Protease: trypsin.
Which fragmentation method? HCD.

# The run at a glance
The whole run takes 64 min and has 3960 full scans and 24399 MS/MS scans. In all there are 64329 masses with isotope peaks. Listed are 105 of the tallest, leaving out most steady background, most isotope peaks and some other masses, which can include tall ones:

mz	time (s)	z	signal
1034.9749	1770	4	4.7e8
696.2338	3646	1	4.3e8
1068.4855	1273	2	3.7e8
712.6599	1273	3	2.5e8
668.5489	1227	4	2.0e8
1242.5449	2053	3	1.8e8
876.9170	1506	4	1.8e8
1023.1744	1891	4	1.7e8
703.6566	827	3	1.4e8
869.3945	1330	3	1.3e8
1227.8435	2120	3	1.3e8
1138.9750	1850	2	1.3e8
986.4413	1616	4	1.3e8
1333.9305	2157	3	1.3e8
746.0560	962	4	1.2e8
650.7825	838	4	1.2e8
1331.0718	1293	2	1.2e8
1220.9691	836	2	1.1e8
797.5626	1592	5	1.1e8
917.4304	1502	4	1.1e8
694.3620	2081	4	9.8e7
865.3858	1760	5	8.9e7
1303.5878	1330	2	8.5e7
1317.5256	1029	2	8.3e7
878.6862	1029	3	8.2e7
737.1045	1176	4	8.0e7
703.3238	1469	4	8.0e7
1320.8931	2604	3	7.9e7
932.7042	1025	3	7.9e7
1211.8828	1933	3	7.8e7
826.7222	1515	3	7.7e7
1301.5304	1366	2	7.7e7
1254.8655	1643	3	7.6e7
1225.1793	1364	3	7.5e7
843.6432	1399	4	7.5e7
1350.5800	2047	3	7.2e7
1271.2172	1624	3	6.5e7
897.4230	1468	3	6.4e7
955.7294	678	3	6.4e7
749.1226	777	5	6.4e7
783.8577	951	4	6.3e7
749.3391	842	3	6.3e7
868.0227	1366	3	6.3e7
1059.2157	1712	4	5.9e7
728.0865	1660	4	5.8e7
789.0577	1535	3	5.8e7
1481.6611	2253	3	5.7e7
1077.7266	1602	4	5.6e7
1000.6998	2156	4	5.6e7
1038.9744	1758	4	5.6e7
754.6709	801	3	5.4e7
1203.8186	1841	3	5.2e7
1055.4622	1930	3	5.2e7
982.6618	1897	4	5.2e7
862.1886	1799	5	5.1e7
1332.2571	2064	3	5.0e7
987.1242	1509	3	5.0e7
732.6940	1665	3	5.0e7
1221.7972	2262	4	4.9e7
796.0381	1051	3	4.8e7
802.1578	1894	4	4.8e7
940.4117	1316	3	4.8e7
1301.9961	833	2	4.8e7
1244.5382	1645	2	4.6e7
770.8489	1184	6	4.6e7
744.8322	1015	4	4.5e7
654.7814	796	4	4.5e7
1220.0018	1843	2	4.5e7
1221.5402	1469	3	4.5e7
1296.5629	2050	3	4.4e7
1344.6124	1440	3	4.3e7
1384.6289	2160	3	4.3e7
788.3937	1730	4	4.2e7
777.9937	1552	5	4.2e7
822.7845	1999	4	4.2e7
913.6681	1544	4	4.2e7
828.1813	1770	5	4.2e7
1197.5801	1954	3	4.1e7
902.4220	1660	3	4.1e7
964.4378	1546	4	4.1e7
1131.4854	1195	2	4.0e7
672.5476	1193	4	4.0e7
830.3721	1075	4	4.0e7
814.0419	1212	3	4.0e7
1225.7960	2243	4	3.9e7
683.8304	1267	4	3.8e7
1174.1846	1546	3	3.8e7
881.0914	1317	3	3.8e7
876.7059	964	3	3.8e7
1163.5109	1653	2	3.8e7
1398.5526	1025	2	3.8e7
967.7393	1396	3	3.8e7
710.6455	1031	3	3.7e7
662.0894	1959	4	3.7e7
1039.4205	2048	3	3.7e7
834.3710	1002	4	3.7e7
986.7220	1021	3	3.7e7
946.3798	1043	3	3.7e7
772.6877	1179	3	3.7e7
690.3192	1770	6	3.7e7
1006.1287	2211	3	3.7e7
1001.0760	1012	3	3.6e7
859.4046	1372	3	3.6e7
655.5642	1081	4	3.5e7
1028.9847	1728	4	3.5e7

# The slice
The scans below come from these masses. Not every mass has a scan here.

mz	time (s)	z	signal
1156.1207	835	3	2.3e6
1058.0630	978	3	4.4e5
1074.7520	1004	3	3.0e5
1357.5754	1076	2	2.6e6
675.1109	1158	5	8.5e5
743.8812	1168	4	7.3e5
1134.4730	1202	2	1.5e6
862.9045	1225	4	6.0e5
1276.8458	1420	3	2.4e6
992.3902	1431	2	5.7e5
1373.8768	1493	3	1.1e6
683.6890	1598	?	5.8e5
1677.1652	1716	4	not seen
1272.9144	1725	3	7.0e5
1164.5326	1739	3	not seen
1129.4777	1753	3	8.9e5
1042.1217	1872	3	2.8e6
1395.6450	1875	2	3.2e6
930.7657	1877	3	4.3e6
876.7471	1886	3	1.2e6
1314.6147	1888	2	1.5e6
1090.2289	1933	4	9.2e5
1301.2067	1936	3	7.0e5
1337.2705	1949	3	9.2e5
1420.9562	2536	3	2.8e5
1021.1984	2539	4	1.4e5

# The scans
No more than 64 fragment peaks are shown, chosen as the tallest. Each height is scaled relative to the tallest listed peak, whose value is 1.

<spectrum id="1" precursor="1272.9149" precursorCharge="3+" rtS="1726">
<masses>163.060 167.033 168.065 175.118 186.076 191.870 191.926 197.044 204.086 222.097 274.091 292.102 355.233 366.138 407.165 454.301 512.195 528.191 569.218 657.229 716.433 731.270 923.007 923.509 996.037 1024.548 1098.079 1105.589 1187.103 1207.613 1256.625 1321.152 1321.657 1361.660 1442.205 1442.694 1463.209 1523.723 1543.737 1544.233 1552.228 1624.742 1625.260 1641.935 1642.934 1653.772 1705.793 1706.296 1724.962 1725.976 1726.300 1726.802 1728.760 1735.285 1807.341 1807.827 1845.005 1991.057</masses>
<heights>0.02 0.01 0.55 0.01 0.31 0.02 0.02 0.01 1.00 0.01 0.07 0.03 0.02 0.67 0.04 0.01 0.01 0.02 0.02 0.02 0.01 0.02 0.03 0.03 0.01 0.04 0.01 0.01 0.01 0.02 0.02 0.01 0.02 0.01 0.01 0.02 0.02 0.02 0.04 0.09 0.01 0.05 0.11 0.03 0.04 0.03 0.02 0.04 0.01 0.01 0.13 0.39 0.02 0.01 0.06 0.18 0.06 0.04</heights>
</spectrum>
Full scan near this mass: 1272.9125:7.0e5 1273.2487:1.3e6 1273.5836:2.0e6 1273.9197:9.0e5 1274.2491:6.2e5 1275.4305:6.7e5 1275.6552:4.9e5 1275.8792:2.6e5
Top candidate: LLQVVYLHSNNITK plus an N-glycan near 2175 Da; its composition is open (confidence 90%)
Identified fragments: 204.086 is oxonium HexNAc | 366.138 is oxonium HexHexNAc | 168.065 is oxonium HexNAc-2H2O | 186.076 is oxonium HexNAc-H2O | 1845.005 is Y1 | 1024.548 is Y2²⁺ | 1991.057 is Y1+Fuc | 1642.934 is Y0 iso1 | 923.509 is Y1²⁺ iso1 | 1641.935 is Y0 | 923.007 is Y1²⁺ | 528.191 is oxonium Hex2HexNAc | 355.233 is b3 | 512.195 is oxonium HexHexNAcFuc | 1105.589 is Y3²⁺ | 996.037 is Y1+Fuc²⁺ | 454.301 is b4 | 716.433 is b6

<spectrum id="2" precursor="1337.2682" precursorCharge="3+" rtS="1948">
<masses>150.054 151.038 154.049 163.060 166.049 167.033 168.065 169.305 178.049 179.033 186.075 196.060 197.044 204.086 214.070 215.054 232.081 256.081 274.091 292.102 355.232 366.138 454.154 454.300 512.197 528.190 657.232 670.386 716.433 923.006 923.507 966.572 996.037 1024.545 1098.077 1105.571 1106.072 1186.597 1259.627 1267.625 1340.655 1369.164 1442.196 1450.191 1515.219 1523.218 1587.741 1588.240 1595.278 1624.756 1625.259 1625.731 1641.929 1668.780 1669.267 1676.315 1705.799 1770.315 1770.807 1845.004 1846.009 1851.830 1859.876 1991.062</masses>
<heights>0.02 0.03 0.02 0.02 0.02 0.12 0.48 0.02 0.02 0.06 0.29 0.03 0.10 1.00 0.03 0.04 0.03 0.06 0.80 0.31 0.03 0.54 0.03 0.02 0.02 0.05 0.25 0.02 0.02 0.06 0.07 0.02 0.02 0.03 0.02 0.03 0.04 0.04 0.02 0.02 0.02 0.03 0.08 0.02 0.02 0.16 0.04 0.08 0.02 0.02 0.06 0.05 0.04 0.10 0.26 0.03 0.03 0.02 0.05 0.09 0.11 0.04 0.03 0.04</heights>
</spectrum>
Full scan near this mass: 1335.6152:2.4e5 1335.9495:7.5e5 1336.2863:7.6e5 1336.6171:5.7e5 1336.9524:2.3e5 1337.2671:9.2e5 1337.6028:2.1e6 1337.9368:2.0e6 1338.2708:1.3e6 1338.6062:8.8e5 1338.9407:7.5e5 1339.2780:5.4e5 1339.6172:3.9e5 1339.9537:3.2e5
Top candidate: LLQVVYLHSNNITK with an N-glycan of about 2368 Da, composition not settled (confidence 90%)
Identified fragments: 204.086 is oxonium HexNAc | 274.091 is oxonium NeuAc-H2O | 366.138 is oxonium HexHexNAc | 168.065 is oxonium HexNAc-2H2O | 292.102 is oxonium NeuAc | 186.075 is oxonium HexNAc-H2O | 657.232 is oxonium HexHexNAcNeuAc | 1846.009 is Y1 iso1 | 1845.004 is Y1 | 923.507 is Y1²⁺ iso1 | 923.006 is Y1²⁺ | 528.190 is oxonium Hex2HexNAc | 1186.597 is Y4²⁺ | 1641.929 is Y0 | 1106.072 is Y3²⁺ iso1 | 1991.062 is Y1+Fuc | 1024.545 is Y2²⁺ | 355.232 is b3 | 1105.571 is Y3²⁺ | 996.037 is Y1+Fuc²⁺ | 966.572 is b8 | 1267.625 is Y5²⁺ | 512.197 is oxonium HexHexNAcFuc | 454.300 is b4 | 716.433 is b6

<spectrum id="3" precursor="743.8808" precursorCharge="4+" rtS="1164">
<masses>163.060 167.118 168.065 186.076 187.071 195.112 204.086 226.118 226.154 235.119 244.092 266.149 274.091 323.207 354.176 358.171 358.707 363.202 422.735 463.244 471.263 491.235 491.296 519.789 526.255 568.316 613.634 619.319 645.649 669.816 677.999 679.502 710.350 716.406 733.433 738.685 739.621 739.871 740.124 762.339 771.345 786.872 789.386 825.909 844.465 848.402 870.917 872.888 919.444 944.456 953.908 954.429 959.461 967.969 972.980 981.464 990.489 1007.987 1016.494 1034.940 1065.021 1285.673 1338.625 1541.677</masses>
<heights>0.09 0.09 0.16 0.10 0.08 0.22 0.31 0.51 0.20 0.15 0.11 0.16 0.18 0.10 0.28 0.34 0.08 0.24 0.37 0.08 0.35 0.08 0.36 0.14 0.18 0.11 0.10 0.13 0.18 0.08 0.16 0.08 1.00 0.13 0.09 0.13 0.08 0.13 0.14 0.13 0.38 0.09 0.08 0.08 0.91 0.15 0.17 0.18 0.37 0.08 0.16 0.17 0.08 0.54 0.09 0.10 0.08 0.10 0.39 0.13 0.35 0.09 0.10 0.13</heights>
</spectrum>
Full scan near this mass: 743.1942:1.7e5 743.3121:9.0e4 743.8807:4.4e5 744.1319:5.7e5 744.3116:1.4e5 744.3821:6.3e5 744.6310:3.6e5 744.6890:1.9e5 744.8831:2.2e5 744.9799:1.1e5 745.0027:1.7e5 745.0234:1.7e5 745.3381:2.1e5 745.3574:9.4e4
Top candidate: KPPPAPQQPPPPPAPHPQQHPQQHPQN (confidence 99%)
Identified fragments: 710.350 is y19³⁺ | 844.465 is b8 | 967.969 is y17²⁺ | 226.118 is internal-PQ | 1016.494 is y18²⁺ | 422.735 is b8²⁺ | 919.444 is y16²⁺ | 491.296 is b5 | 1065.021 is y19²⁺ | 471.263 is b9²⁺ | 358.171 is y3 | 354.176 is internal-PQQ | 363.202 is internal-PPPA | 195.112 is internal-PP | 226.154 is b2 | 645.649 is y17³⁺ | 870.917 is y15²⁺ | 677.999 is y18³⁺ | 266.149 is internal-PPA | 235.119 is internal-PH | 848.402 is y7 | 519.789 is b10²⁺ | 740.124 is parent-NH3⁴⁺ iso2 | 739.871 is parent-NH3⁴⁺ iso1 | 716.406 is b7 | 619.319 is internal-PPAPQQ | 568.316 is b11²⁺ | 244.092 is y2-NH3 | 323.207 is b3 | 1338.625 is y11 | 1007.987 is y18-NH3²⁺ | 786.872 is y13²⁺ | 167.118 is internal-PP-CO | 739.621 is parent-NH3⁴⁺ | 959.461 is y17-NH3²⁺ | 669.816 is y11²⁺ | 491.235 is internal-HPQQ | 358.707 is b7²⁺

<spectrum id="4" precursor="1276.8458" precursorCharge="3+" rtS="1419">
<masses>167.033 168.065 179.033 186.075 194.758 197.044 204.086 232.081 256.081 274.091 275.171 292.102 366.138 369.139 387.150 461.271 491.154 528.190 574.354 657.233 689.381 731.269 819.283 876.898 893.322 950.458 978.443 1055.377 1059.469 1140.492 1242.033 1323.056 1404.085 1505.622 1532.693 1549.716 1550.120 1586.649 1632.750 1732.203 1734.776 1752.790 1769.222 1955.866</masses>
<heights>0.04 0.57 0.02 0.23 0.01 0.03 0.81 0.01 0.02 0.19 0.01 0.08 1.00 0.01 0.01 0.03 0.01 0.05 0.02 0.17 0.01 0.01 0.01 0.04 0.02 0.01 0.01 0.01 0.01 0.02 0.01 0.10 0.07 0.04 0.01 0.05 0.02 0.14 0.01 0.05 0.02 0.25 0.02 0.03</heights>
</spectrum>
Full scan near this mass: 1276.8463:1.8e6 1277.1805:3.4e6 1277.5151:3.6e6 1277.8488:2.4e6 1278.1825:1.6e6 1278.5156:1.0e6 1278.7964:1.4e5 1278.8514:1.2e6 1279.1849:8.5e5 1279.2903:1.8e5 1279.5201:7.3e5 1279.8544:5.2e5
Top candidate: EDAAVN[+2278.8092]C[+57.0215]TDISVQK (confidence 90%)
Identified fragments: 366.138 is oxonium HexHexNAc | 204.086 is oxonium HexNAc | 168.065 is oxonium HexNAc-2H2O | 1752.790 is Y1 | 186.075 is oxonium HexNAc-H2O | 274.091 is oxonium NeuAc-H2O | 657.233 is oxonium HexHexNAcNeuAc | 292.102 is oxonium NeuAc | 528.190 is oxonium Hex2HexNAc | 1549.716 is Y0 | 876.898 is Y1²⁺ | 1955.866 is Y2 | 461.271 is y4 | 1140.492 is Y4²⁺ | 574.354 is y5 | 491.154 is internal-NC[+57.0215]TD | 950.458 is y8 | 1059.469 is Y3²⁺ | 978.443 is Y2²⁺ | 275.171 is y2 | 369.139 is b4-H2O | 689.381 is y6 | 387.150 is b4

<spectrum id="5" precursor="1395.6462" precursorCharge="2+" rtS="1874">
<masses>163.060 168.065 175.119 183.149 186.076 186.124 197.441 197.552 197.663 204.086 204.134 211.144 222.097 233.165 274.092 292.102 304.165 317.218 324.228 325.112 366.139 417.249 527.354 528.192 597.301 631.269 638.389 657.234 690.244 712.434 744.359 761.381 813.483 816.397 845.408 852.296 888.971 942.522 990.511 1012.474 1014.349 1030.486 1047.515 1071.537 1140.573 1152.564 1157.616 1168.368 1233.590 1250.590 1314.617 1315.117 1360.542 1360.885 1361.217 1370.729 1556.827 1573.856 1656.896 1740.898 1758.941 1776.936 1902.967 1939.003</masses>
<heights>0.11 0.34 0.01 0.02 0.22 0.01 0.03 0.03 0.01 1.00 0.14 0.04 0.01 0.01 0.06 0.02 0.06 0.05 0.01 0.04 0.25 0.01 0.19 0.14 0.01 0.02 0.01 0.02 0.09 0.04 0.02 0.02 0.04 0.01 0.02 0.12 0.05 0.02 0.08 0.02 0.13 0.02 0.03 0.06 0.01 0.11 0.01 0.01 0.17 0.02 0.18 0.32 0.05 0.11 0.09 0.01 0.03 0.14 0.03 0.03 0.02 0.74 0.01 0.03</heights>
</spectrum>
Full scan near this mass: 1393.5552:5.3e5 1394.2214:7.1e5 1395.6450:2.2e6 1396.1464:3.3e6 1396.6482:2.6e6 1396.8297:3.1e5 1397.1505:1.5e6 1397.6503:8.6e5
Top candidate: GVFITNETGQPLIGK with an N-glycan of about 1216 Da, composition not settled (confidence 90%)
Identified fragments: 204.086 is oxonium HexNAc | 1776.936 is Y1 | 168.065 is oxonium HexNAc-2H2O | 366.139 is oxonium HexHexNAc | 186.076 is oxonium HexNAc-H2O | 527.354 is y5 | 1233.590 is Y5²⁺ | 528.192 is oxonium Hex2HexNAc | 204.134 is y2 | 1573.856 is Y0 | 1152.564 is Y4²⁺ | 990.511 is Y2²⁺ | 1071.537 is Y3²⁺ | 304.165 is b3 | 888.971 is Y1²⁺ | 317.218 is y3 | 813.483 is y8 | 712.434 is y7 | 211.144 is internal-PL | 1047.515 is b10 | 744.359 is b7-NH3 | 1030.486 is b10-NH3 | 183.149 is internal-PL-CO | 942.522 is y9 | 845.408 is b8-NH3 | 761.381 is b7 | 186.124 is y2-H2O | 1157.616 is y11 | 417.249 is b4 | 638.389 is y6-NH3 | 1370.729 is b13 | 324.228 is internal-PLI

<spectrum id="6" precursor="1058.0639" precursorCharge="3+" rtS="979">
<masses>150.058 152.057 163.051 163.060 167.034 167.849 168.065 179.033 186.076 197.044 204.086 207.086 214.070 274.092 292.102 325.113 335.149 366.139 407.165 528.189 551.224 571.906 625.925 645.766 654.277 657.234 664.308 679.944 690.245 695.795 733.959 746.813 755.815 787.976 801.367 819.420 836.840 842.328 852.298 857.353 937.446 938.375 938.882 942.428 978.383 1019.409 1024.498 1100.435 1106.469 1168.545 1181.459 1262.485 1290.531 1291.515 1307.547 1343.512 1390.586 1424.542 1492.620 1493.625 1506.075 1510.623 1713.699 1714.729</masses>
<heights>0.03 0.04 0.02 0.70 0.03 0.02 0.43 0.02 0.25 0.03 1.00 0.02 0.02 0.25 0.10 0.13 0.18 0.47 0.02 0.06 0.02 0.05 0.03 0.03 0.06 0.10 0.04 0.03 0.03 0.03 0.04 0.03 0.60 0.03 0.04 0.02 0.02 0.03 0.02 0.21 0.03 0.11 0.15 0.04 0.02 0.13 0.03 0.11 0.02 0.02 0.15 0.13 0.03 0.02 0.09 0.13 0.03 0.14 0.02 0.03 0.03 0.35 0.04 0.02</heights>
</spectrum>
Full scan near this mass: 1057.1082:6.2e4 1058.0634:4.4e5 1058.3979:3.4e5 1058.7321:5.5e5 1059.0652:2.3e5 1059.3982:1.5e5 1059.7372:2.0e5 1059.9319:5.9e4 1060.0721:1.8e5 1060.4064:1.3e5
Top candidate: SNSSMHITDC[+57.0215]R, glycosylated (about 1865 Da of glycan, composition uncertain) (confidence 90%)
Identified fragments: 204.086 is oxonium HexNAc | 755.815 is Y1²⁺ | 366.139 is oxonium HexHexNAc | 168.065 is oxonium HexNAc-2H2O | 1510.623 is Y1 | 186.076 is oxonium HexNAc-H2O | 857.353 is Y2²⁺ | 335.149 is y2 | 938.882 is Y3²⁺ iso1 | 1019.409 is Y4²⁺ | 938.375 is Y3²⁺ | 1100.435 is Y5²⁺ | 1307.547 is Y0 | 528.189 is oxonium Hex2HexNAc | 654.277 is Y0²⁺ | 571.906 is Y2³⁺ | 1713.699 is Y2 | 664.308 is y5 | 801.367 is y6 | 733.959 is Y5³⁺ | 625.925 is Y3³⁺ | 679.944 is Y4³⁺ | 551.224 is y4 | 1106.469 is y9

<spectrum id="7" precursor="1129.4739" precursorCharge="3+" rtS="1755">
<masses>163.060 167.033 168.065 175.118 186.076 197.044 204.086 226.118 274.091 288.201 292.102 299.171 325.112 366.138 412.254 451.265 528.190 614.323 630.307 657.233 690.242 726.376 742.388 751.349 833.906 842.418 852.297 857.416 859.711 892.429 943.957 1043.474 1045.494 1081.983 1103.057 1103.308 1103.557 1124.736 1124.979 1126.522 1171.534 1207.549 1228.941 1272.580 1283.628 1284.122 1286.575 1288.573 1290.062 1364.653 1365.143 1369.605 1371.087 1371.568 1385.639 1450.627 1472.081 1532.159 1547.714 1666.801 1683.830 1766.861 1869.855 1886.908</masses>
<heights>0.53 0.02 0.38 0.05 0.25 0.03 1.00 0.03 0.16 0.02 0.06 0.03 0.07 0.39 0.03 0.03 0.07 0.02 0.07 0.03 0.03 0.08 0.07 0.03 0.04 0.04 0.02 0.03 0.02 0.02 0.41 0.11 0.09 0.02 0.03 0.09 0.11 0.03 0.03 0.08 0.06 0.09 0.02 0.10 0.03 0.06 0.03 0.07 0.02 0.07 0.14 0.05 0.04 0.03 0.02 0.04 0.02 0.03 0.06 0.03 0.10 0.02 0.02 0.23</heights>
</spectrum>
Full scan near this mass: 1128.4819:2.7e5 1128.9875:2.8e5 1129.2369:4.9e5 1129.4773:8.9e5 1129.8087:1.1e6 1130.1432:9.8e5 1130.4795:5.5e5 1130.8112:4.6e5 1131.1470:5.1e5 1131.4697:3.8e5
Top candidate: LANLTQGEDQYYLR carrying about 1703 Da of N-glycan of unsettled composition (confidence 90%)
Identified fragments: 204.086 is oxonium HexNAc | 943.957 is Y1²⁺ | 366.138 is oxonium HexHexNAc | 168.065 is oxonium HexNAc-2H2O | 186.076 is oxonium HexNAc-H2O | 1886.908 is Y1 | 1043.474 is y8 | 1683.830 is Y0 | 1272.580 is y10 | 1045.494 is Y2²⁺ | 1207.549 is Y4²⁺ | 1126.522 is Y3²⁺ | 1288.573 is Y5²⁺ | 742.388 is y5 | 528.190 is oxonium Hex2HexNAc | 1171.534 is y9 | 175.118 is y1 | 842.418 is Y0²⁺ | 751.349 is Y3³⁺ | 857.416 is y6 | 412.254 is b4 | 299.171 is b3 | 451.265 is y3 | 288.201 is y2 | 614.323 is y4

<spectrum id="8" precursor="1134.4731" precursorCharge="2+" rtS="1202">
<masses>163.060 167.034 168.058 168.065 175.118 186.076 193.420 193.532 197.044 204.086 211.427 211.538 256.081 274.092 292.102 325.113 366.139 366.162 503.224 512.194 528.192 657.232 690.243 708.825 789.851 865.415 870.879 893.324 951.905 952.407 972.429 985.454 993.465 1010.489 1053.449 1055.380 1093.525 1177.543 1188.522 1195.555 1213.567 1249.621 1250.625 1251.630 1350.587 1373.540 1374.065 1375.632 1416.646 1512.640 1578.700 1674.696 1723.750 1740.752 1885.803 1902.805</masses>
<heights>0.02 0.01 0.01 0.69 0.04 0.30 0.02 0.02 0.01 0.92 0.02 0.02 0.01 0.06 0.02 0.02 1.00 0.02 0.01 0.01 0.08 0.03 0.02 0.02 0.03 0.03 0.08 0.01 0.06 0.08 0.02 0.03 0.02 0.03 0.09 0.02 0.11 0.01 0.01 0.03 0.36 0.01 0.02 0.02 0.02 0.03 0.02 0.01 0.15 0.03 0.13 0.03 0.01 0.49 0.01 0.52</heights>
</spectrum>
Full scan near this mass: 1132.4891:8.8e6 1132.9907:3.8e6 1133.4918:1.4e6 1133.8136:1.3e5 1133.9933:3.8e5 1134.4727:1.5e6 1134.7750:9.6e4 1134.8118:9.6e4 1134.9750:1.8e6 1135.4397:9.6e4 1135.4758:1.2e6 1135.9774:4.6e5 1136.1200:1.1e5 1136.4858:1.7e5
Top candidate: unidentified

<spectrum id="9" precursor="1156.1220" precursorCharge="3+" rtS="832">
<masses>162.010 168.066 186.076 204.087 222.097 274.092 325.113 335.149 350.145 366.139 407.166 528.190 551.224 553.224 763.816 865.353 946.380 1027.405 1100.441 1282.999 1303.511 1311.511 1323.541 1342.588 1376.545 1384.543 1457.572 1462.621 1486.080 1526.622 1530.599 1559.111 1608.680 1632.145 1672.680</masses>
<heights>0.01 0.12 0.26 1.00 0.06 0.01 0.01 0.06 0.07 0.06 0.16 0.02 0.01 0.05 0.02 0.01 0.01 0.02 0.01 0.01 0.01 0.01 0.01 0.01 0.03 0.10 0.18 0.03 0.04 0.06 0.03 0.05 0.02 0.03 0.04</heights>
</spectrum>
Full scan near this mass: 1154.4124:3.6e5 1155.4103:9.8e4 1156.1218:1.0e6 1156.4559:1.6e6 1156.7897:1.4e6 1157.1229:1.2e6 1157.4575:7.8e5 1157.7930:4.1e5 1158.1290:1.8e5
Top candidate: SNSSM[+15.9949]HITDC[+57.0215]R, glycosylated (about 2143 Da of glycan, composition uncertain) (confidence 90%)
Identified fragments: 204.087 is oxonium HexNAc | 186.076 is oxonium HexNAc-H2O | 168.066 is oxonium HexNAc-2H2O | 1526.622 is Y1 | 366.139 is oxonium HexHexNAc | 335.149 is y2 | 553.224 is y9-NH3²⁺ | 1672.680 is Y1+Fuc | 763.816 is Y1²⁺ | 1027.405 is Y4²⁺ | 528.190 is oxonium Hex2HexNAc | 946.380 is Y3²⁺ | 865.353 is Y2²⁺ | 1323.541 is Y0 | 551.224 is y4

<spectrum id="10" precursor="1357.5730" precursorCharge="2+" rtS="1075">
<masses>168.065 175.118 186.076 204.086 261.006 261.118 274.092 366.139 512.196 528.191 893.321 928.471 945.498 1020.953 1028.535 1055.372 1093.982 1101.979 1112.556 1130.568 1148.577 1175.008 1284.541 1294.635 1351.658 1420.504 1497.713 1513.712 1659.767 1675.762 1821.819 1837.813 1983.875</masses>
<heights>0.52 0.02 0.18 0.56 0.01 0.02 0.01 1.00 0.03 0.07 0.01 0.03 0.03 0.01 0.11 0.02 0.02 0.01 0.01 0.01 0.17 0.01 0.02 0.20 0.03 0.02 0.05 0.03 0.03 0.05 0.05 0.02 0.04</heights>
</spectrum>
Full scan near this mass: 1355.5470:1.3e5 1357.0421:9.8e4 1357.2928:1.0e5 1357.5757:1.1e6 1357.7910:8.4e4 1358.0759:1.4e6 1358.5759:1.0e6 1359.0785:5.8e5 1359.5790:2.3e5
Top candidate: no peptide assigned

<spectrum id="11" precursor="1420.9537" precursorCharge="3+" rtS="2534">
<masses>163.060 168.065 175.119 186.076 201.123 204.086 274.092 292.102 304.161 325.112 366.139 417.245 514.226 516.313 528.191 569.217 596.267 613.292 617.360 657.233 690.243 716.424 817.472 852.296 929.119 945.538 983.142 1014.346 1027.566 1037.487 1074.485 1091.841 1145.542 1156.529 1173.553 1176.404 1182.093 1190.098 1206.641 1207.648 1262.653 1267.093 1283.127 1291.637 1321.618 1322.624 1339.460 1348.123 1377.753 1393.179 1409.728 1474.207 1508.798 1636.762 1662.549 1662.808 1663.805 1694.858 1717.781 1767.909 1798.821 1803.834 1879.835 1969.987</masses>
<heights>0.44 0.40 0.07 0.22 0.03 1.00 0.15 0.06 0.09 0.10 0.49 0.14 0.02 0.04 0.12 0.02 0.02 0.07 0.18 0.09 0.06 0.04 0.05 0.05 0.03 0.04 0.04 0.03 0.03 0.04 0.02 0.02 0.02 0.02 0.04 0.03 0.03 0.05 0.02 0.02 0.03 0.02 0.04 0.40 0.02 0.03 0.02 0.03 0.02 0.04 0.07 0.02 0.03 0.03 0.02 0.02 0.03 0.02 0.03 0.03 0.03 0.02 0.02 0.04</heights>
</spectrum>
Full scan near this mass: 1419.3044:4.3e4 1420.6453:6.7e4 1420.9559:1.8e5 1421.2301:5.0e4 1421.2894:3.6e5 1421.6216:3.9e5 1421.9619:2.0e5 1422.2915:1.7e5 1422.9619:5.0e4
Top candidate: DLNGNVFQDAVFNQTVTVIER plus an N-glycan near 1882 Da; its composition is open (confidence 90%)
Identified fragments: 204.086 is oxonium HexNAc | 366.139 is oxonium HexHexNAc | 168.065 is oxonium HexNAc-2H2O | 1291.637 is Y1²⁺ | 186.076 is oxonium HexNAc-H2O | 617.360 is y5 | 274.092 is oxonium NeuAc-H2O | 417.245 is y3 | 528.191 is oxonium Hex2HexNAc | 304.161 is y2 | 657.233 is oxonium HexHexNAcNeuAc | 613.292 is b6 | 175.119 is y1 | 292.102 is oxonium NeuAc | 817.472 is y7 | 1190.098 is Y0²⁺ | 516.313 is y4 | 1173.553 is b11 | 983.142 is Y3³⁺ | 945.538 is y8 | 716.424 is y6 | 1393.179 is Y2²⁺ | 929.119 is Y2³⁺ | 201.123 is a2 | 1207.648 is y10 iso1 | 1206.641 is y10 | 514.226 is b5 | 1156.529 is b11-NH3 | 596.267 is b6-NH3 | 1074.485 is b10 | 1474.207 is Y3²⁺

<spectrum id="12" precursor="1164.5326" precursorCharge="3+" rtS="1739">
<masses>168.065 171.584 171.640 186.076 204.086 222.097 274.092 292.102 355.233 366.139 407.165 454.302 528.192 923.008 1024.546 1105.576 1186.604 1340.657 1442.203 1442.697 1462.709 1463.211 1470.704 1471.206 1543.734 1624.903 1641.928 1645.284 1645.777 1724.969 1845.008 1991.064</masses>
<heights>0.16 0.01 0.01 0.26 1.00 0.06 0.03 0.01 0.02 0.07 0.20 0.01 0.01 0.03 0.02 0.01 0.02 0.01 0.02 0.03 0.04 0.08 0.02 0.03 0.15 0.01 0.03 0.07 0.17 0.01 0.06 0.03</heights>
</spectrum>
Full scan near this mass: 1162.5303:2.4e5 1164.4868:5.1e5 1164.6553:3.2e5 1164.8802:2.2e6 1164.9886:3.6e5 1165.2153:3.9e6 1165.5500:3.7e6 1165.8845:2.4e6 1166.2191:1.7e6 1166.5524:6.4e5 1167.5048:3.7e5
Top candidate: no confident match

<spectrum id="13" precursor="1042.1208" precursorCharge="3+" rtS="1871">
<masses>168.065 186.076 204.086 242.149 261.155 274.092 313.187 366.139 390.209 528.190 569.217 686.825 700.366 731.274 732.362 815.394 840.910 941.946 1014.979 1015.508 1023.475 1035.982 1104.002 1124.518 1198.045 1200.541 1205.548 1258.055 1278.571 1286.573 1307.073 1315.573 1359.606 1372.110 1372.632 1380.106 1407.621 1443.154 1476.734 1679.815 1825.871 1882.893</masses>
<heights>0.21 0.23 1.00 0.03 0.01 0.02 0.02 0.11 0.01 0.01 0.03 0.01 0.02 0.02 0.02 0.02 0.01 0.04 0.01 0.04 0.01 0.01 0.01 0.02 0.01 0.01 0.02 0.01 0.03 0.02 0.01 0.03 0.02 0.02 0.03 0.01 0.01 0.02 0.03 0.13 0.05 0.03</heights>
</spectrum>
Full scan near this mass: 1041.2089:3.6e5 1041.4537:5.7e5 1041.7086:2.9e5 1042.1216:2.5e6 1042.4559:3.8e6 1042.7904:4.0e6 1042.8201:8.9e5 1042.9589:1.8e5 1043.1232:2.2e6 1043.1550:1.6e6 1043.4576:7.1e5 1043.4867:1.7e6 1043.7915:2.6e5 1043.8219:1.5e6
Top candidate: YAN[+1647.6132]ITVDYLYNK (confidence 90%)
Identified fragments: 204.086 is oxonium HexNAc | 186.076 is oxonium HexNAc-H2O | 168.065 is oxonium HexNAc-2H2O | 1679.815 is Y1 | 366.139 is oxonium HexHexNAc | 1825.871 is Y1+Fuc | 1015.508 is y8 | 941.946 is Y2²⁺ | 1882.893 is Y2 | 1476.734 is Y0 | 700.366 is y5 | 815.394 is y6 | 528.190 is oxonium Hex2HexNAc | 1104.002 is Y4²⁺ | 1014.979 is Y2+Fuc²⁺ | 261.155 is y2

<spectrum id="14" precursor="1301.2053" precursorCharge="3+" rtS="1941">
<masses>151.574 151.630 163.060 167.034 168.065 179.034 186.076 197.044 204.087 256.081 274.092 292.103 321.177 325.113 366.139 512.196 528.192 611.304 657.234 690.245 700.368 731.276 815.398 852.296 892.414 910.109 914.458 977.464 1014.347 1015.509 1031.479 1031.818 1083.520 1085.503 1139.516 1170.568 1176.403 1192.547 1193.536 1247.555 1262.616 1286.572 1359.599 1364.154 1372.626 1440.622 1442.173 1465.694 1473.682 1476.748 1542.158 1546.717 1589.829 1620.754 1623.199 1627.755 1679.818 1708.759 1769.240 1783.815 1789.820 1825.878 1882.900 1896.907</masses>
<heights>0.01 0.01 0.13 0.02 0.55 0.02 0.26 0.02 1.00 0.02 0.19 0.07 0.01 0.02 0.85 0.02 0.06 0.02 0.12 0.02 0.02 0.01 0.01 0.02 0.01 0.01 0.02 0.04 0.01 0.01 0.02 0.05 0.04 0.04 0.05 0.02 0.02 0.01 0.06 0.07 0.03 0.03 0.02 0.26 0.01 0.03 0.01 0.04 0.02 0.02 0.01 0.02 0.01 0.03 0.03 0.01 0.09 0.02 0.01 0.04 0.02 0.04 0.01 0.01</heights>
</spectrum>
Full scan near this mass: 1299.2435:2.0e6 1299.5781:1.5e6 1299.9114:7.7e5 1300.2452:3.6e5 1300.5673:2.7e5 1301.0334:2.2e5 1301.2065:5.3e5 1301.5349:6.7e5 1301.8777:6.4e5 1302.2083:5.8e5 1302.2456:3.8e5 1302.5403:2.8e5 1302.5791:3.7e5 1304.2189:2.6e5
Top candidate: YAN[+2424.8671]ITVDYLYNK (confidence 90%)
Identified fragments: 204.087 is oxonium HexNAc | 366.139 is oxonium HexHexNAc | 168.065 is oxonium HexNAc-2H2O | 186.076 is oxonium HexNAc-H2O | 274.092 is oxonium NeuAc-H2O | 657.234 is oxonium HexHexNAcNeuAc | 1679.818 is Y1 | 292.103 is oxonium NeuAc | 528.192 is oxonium Hex2HexNAc | 1825.878 is Y1+Fuc | 914.458 is y7 | 1476.748 is Y0 | 512.196 is oxonium HexHexNAcFuc | 700.368 is y5 | 1015.509 is y8 | 815.398 is y6 | 1882.900 is Y2

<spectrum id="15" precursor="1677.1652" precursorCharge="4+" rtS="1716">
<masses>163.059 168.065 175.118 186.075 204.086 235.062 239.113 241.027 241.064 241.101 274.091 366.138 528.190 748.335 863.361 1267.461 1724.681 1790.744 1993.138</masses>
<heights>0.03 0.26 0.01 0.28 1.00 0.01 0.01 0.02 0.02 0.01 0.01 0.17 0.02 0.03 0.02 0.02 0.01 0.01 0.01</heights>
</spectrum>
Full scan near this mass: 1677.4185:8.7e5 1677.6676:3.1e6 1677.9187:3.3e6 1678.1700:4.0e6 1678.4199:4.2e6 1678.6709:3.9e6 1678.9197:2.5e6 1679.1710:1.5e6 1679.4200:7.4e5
Top candidate: unassigned

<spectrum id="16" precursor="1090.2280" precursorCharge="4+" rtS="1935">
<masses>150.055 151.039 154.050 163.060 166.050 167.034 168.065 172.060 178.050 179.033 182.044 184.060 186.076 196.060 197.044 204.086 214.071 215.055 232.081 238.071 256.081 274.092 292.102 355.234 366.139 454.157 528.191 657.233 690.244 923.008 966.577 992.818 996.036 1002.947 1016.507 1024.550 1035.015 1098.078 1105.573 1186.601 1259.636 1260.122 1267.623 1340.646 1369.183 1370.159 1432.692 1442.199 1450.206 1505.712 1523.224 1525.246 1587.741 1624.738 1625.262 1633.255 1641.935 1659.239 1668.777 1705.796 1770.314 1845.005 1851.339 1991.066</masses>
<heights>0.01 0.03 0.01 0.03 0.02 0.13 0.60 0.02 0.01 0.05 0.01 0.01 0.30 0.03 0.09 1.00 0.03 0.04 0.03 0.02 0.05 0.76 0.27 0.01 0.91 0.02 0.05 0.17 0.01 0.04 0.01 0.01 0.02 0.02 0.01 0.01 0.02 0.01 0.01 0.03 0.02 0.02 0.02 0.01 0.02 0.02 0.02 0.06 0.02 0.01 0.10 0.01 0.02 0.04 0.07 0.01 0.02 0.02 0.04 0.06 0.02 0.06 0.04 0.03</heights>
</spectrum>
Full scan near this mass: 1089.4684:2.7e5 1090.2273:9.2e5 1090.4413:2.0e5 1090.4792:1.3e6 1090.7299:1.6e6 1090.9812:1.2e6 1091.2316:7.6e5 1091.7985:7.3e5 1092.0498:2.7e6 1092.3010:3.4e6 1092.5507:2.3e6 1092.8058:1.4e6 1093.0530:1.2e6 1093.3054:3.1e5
Top candidate: no confident match

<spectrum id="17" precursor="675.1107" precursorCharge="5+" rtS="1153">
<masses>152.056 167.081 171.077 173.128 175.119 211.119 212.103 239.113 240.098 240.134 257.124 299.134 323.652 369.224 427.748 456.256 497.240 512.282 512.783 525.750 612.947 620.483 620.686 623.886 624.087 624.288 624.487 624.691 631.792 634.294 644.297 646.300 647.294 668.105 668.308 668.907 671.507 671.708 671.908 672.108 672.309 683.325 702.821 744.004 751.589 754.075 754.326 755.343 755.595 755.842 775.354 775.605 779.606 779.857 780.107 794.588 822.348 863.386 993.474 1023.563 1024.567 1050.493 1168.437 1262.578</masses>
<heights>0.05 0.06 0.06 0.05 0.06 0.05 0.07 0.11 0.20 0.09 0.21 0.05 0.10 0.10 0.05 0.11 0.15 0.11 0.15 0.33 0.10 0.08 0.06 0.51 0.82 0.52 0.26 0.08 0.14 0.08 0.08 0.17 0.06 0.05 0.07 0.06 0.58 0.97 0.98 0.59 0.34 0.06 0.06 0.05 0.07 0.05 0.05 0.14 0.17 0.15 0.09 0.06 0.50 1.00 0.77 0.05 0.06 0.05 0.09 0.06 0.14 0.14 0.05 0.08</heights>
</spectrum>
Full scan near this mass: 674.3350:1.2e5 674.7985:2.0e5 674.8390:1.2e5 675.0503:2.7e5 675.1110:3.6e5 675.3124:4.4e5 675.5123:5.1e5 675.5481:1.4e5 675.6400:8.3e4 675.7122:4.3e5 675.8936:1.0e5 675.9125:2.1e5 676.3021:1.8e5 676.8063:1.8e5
Top candidate: QQPPNSFSQQHSETQGAEKPDPESSH[+57.0215]SPPR (confidence 25%) or QQPPNSFSQQHSETQGAEKPDPE[+57.0215]SSHSPPR (confidence 10%) or something unlisted (confidence 65%)
The site of the modification is ambiguous.
Identified fragments for the first candidate: 671.908 is parent-NH3⁵⁺ iso1 | 671.708 is parent-NH3⁵⁺ | 624.087 is y28⁵⁺ iso1 | 672.108 is parent-NH3⁵⁺ iso2 | 671.507 is parent-H2O⁵⁺ | 624.288 is y28⁵⁺ iso2 | 623.886 is y28⁵⁺ | 672.309 is parent-NH3⁵⁺ iso3 | 525.750 is y9²⁺ | 624.487 is y28⁵⁺ iso3 | 257.124 is b2 | 240.098 is b2-NH3 | 1050.493 is y9 | 631.792 is y11²⁺ | 239.113 is b2-H2O | 456.256 is y4 | 369.224 is y3 | 1262.578 is y11 | 634.294 is b6-H2O | 175.119 is y1 | 299.134 is internal-PNS | 744.004 is y20³⁺

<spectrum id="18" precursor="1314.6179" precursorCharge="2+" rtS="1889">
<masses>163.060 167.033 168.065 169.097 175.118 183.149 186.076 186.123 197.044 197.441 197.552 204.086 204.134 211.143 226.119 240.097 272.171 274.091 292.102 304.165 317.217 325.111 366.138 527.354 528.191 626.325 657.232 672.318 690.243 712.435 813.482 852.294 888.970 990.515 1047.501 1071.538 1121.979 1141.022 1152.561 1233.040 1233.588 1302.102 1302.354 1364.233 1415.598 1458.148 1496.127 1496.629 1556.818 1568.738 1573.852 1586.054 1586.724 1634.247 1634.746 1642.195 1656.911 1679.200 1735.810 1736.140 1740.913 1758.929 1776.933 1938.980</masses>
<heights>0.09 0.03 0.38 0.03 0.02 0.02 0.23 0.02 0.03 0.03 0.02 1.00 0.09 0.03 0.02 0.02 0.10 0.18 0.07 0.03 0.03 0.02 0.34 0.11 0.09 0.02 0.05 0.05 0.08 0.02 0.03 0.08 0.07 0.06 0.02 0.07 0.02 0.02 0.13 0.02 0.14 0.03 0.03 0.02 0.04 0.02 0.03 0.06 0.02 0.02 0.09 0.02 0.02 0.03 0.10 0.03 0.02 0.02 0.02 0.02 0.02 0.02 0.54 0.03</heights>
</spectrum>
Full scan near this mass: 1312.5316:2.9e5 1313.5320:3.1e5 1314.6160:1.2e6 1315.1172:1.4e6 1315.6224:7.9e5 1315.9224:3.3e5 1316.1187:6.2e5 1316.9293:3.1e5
Top candidate: GVFITNETGQPLIGK carrying about 1054 Da of N-glycan of unsettled composition (confidence 90%)
Identified fragments: 204.086 is oxonium HexNAc | 1776.933 is Y1 | 168.065 is oxonium HexNAc-2H2O | 366.138 is oxonium HexHexNAc | 186.076 is oxonium HexNAc-H2O | 1233.588 is Y5²⁺ | 1152.561 is Y4²⁺ | 527.354 is y5 | 1573.852 is Y0 | 528.191 is oxonium Hex2HexNAc | 204.134 is y2 | 888.970 is Y1²⁺ | 1071.538 is Y3²⁺ | 990.515 is Y2²⁺ | 304.165 is b3 | 317.217 is y3 | 211.143 is internal-PL | 813.482 is y8 | 226.119 is internal-QP | 712.435 is y7 | 186.123 is y2-H2O | 1047.501 is b10 | 183.149 is internal-PL-CO

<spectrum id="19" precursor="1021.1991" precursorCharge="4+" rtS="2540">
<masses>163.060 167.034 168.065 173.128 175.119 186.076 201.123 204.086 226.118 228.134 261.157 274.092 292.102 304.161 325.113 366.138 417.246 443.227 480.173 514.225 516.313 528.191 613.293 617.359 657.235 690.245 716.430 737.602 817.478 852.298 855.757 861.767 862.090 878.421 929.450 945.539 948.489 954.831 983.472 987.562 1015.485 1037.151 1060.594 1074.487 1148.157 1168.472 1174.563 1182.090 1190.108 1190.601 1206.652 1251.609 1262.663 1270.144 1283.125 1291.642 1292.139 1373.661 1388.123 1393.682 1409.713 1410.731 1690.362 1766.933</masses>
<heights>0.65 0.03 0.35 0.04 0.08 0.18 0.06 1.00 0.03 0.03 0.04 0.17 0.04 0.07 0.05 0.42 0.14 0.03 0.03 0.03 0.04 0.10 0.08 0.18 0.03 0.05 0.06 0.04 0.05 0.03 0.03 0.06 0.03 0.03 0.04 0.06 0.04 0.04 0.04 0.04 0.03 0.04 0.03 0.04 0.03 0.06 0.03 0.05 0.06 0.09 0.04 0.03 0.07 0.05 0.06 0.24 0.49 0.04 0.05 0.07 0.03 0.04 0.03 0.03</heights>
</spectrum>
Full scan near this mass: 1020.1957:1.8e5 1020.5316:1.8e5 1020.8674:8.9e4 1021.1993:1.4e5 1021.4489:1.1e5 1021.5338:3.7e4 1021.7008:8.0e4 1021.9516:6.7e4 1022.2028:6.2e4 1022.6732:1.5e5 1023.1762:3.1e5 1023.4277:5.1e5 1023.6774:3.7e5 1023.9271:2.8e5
Top candidate: DLNGNVFQDAVFNQTVTVIER with an N-glycan of about 1703 Da, composition not settled (confidence 90%)
Identified fragments: 204.086 is oxonium HexNAc | 1292.139 is Y1²⁺ iso1 | 366.138 is oxonium HexHexNAc | 168.065 is oxonium HexNAc-2H2O | 1291.642 is Y1²⁺ | 186.076 is oxonium HexNAc-H2O | 617.359 is y5 | 417.246 is y3 | 528.191 is oxonium Hex2HexNAc | 1190.601 is Y0²⁺ iso1 | 175.119 is y1 | 613.293 is b6 | 304.161 is y2 | 945.539 is y8 | 201.123 is a2 | 1190.108 is Y0²⁺ | 716.430 is y6 | 817.478 is y7 | 1206.652 is y10 | 1074.487 is b10 | 516.313 is y4 | 1037.151 is Y4³⁺ | 737.602 is Y3⁴⁺ | 228.134 is internal-LN | 443.227 is internal-NQTV | 514.225 is b5

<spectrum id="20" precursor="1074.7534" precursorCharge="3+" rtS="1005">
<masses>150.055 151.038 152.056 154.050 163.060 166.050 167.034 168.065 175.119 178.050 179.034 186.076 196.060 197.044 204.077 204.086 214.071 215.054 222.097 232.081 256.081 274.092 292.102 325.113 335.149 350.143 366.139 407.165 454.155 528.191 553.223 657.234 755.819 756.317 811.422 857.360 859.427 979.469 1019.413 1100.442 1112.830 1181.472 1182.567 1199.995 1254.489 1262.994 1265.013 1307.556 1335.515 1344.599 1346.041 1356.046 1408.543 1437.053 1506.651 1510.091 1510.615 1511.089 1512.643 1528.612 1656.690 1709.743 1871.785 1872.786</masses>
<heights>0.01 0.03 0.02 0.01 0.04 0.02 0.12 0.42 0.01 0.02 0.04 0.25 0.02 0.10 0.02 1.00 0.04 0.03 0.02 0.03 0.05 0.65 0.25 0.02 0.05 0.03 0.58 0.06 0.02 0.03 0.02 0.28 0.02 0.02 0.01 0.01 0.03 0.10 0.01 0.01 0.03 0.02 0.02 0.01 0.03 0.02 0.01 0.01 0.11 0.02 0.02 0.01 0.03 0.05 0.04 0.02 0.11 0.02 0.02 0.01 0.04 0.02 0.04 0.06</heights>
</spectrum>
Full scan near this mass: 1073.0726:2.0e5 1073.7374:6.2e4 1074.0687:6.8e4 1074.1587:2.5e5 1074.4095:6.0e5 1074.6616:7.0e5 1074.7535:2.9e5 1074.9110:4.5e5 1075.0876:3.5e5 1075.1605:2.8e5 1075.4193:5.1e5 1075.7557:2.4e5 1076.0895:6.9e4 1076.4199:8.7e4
Top candidate: SNSSMHITDC[+57.0215]R plus an N-glycan near 1915 Da; its composition is open (confidence 90%)
Identified fragments: 204.086 is oxonium HexNAc | 366.139 is oxonium HexHexNAc | 168.065 is oxonium HexNAc-2H2O | 186.076 is oxonium HexNAc-H2O | 1510.615 is Y1 | 335.149 is y2 | 1656.690 is Y1+Fuc | 528.191 is oxonium Hex2HexNAc | 756.317 is Y1²⁺ iso1 | 755.819 is Y1²⁺ | 1307.556 is Y0 | 1019.413 is Y4²⁺ | 857.360 is Y2²⁺ | 1100.442 is Y5²⁺ | 175.119 is y1

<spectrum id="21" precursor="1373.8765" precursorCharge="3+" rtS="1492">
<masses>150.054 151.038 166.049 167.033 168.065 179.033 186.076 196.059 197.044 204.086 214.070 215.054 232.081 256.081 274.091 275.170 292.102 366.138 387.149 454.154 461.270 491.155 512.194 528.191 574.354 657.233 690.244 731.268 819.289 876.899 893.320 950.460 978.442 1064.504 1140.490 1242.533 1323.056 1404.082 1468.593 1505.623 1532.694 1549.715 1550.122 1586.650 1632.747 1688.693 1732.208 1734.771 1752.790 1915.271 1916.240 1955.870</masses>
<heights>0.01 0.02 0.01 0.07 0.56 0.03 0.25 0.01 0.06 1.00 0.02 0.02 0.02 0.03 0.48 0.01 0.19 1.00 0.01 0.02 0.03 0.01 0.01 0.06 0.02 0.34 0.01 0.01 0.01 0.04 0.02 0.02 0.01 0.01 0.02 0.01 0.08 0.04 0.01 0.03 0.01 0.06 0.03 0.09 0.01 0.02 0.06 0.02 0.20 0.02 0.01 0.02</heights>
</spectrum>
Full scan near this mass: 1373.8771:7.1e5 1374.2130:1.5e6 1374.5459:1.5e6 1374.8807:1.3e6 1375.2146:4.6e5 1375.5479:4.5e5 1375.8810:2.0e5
Top candidate: EDAAVNC[+57.0215]TDISVQK with an N-glycan of about 2570 Da, composition not settled (confidence 90%)
Identified fragments: 366.138 is oxonium HexHexNAc | 204.086 is oxonium HexNAc | 168.065 is oxonium HexNAc-2H2O | 274.091 is oxonium NeuAc-H2O | 657.233 is oxonium HexHexNAcNeuAc | 186.076 is oxonium HexNAc-H2O | 1752.790 is Y1 | 292.102 is oxonium NeuAc | 528.191 is oxonium Hex2HexNAc | 1549.715 is Y0 | 876.899 is Y1²⁺ | 461.270 is y4 | 1955.870 is Y2 | 574.354 is y5 | 1140.490 is Y4²⁺ | 950.460 is y8 | 275.170 is y2 | 978.442 is Y2²⁺ | 491.155 is internal-NC[+57.0215]TD | 387.149 is b4 | 1064.504 is y9

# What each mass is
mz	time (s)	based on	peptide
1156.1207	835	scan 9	SNSSM[+15.9949]HITDC[+57.0215]R, glycosylated (about 2143 Da of glycan, composition uncertain)
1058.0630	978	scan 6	SNSSMHITDC[+57.0215]R, glycosylated (about 1865 Da of glycan, composition uncertain)
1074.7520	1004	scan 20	SNSSMHITDC[+57.0215]R plus an N-glycan near 1915 Da; its composition is open
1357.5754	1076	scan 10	unassigned
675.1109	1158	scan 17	QQPPNSFSQQHSETQGAEKPDPESSH[+57.0215]SPPR (only a guess)
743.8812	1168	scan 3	KPPPAPQQPPPPPAPHPQQHPQQHPQN
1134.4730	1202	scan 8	unassigned
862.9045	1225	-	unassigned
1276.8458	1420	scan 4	EDAAVN[+2278.8092]C[+57.0215]TDISVQK
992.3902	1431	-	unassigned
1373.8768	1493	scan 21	EDAAVNC[+57.0215]TDISVQK carrying about 2570 Da of N-glycan of unsettled composition
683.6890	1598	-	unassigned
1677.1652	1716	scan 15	unassigned
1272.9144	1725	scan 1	LLQVVYLHSNNITK with an N-glycan of about 2175 Da, composition not settled
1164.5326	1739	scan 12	unassigned
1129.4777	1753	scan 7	LANLTQGEDQYYLR carrying about 1703 Da of N-glycan of unsettled composition
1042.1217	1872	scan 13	YAN[+1647.6132]ITVDYLYNK
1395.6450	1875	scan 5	GVFITNETGQPLIGK, glycosylated (about 1216 Da of glycan, composition uncertain)
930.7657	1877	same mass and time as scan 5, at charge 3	GVFITNETGQPLIGK carrying about 1216 Da of N-glycan of unsettled composition
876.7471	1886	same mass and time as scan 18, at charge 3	GVFITNETGQPLIGK, glycosylated (about 1054 Da of glycan, composition uncertain)
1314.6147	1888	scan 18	GVFITNETGQPLIGK carrying about 1054 Da of N-glycan of unsettled composition
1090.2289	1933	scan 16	unassigned
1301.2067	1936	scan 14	YAN[+2424.8671]ITVDYLYNK
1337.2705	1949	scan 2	LLQVVYLHSNNITK carrying about 2368 Da of N-glycan of unsettled composition
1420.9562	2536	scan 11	DLNGNVFQDAVFNQTVTVIER carrying about 1882 Da of N-glycan of unsettled composition
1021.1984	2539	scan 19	DLNGNVFQDAVFNQTVTVIER, glycosylated (about 1703 Da of glycan, composition uncertain)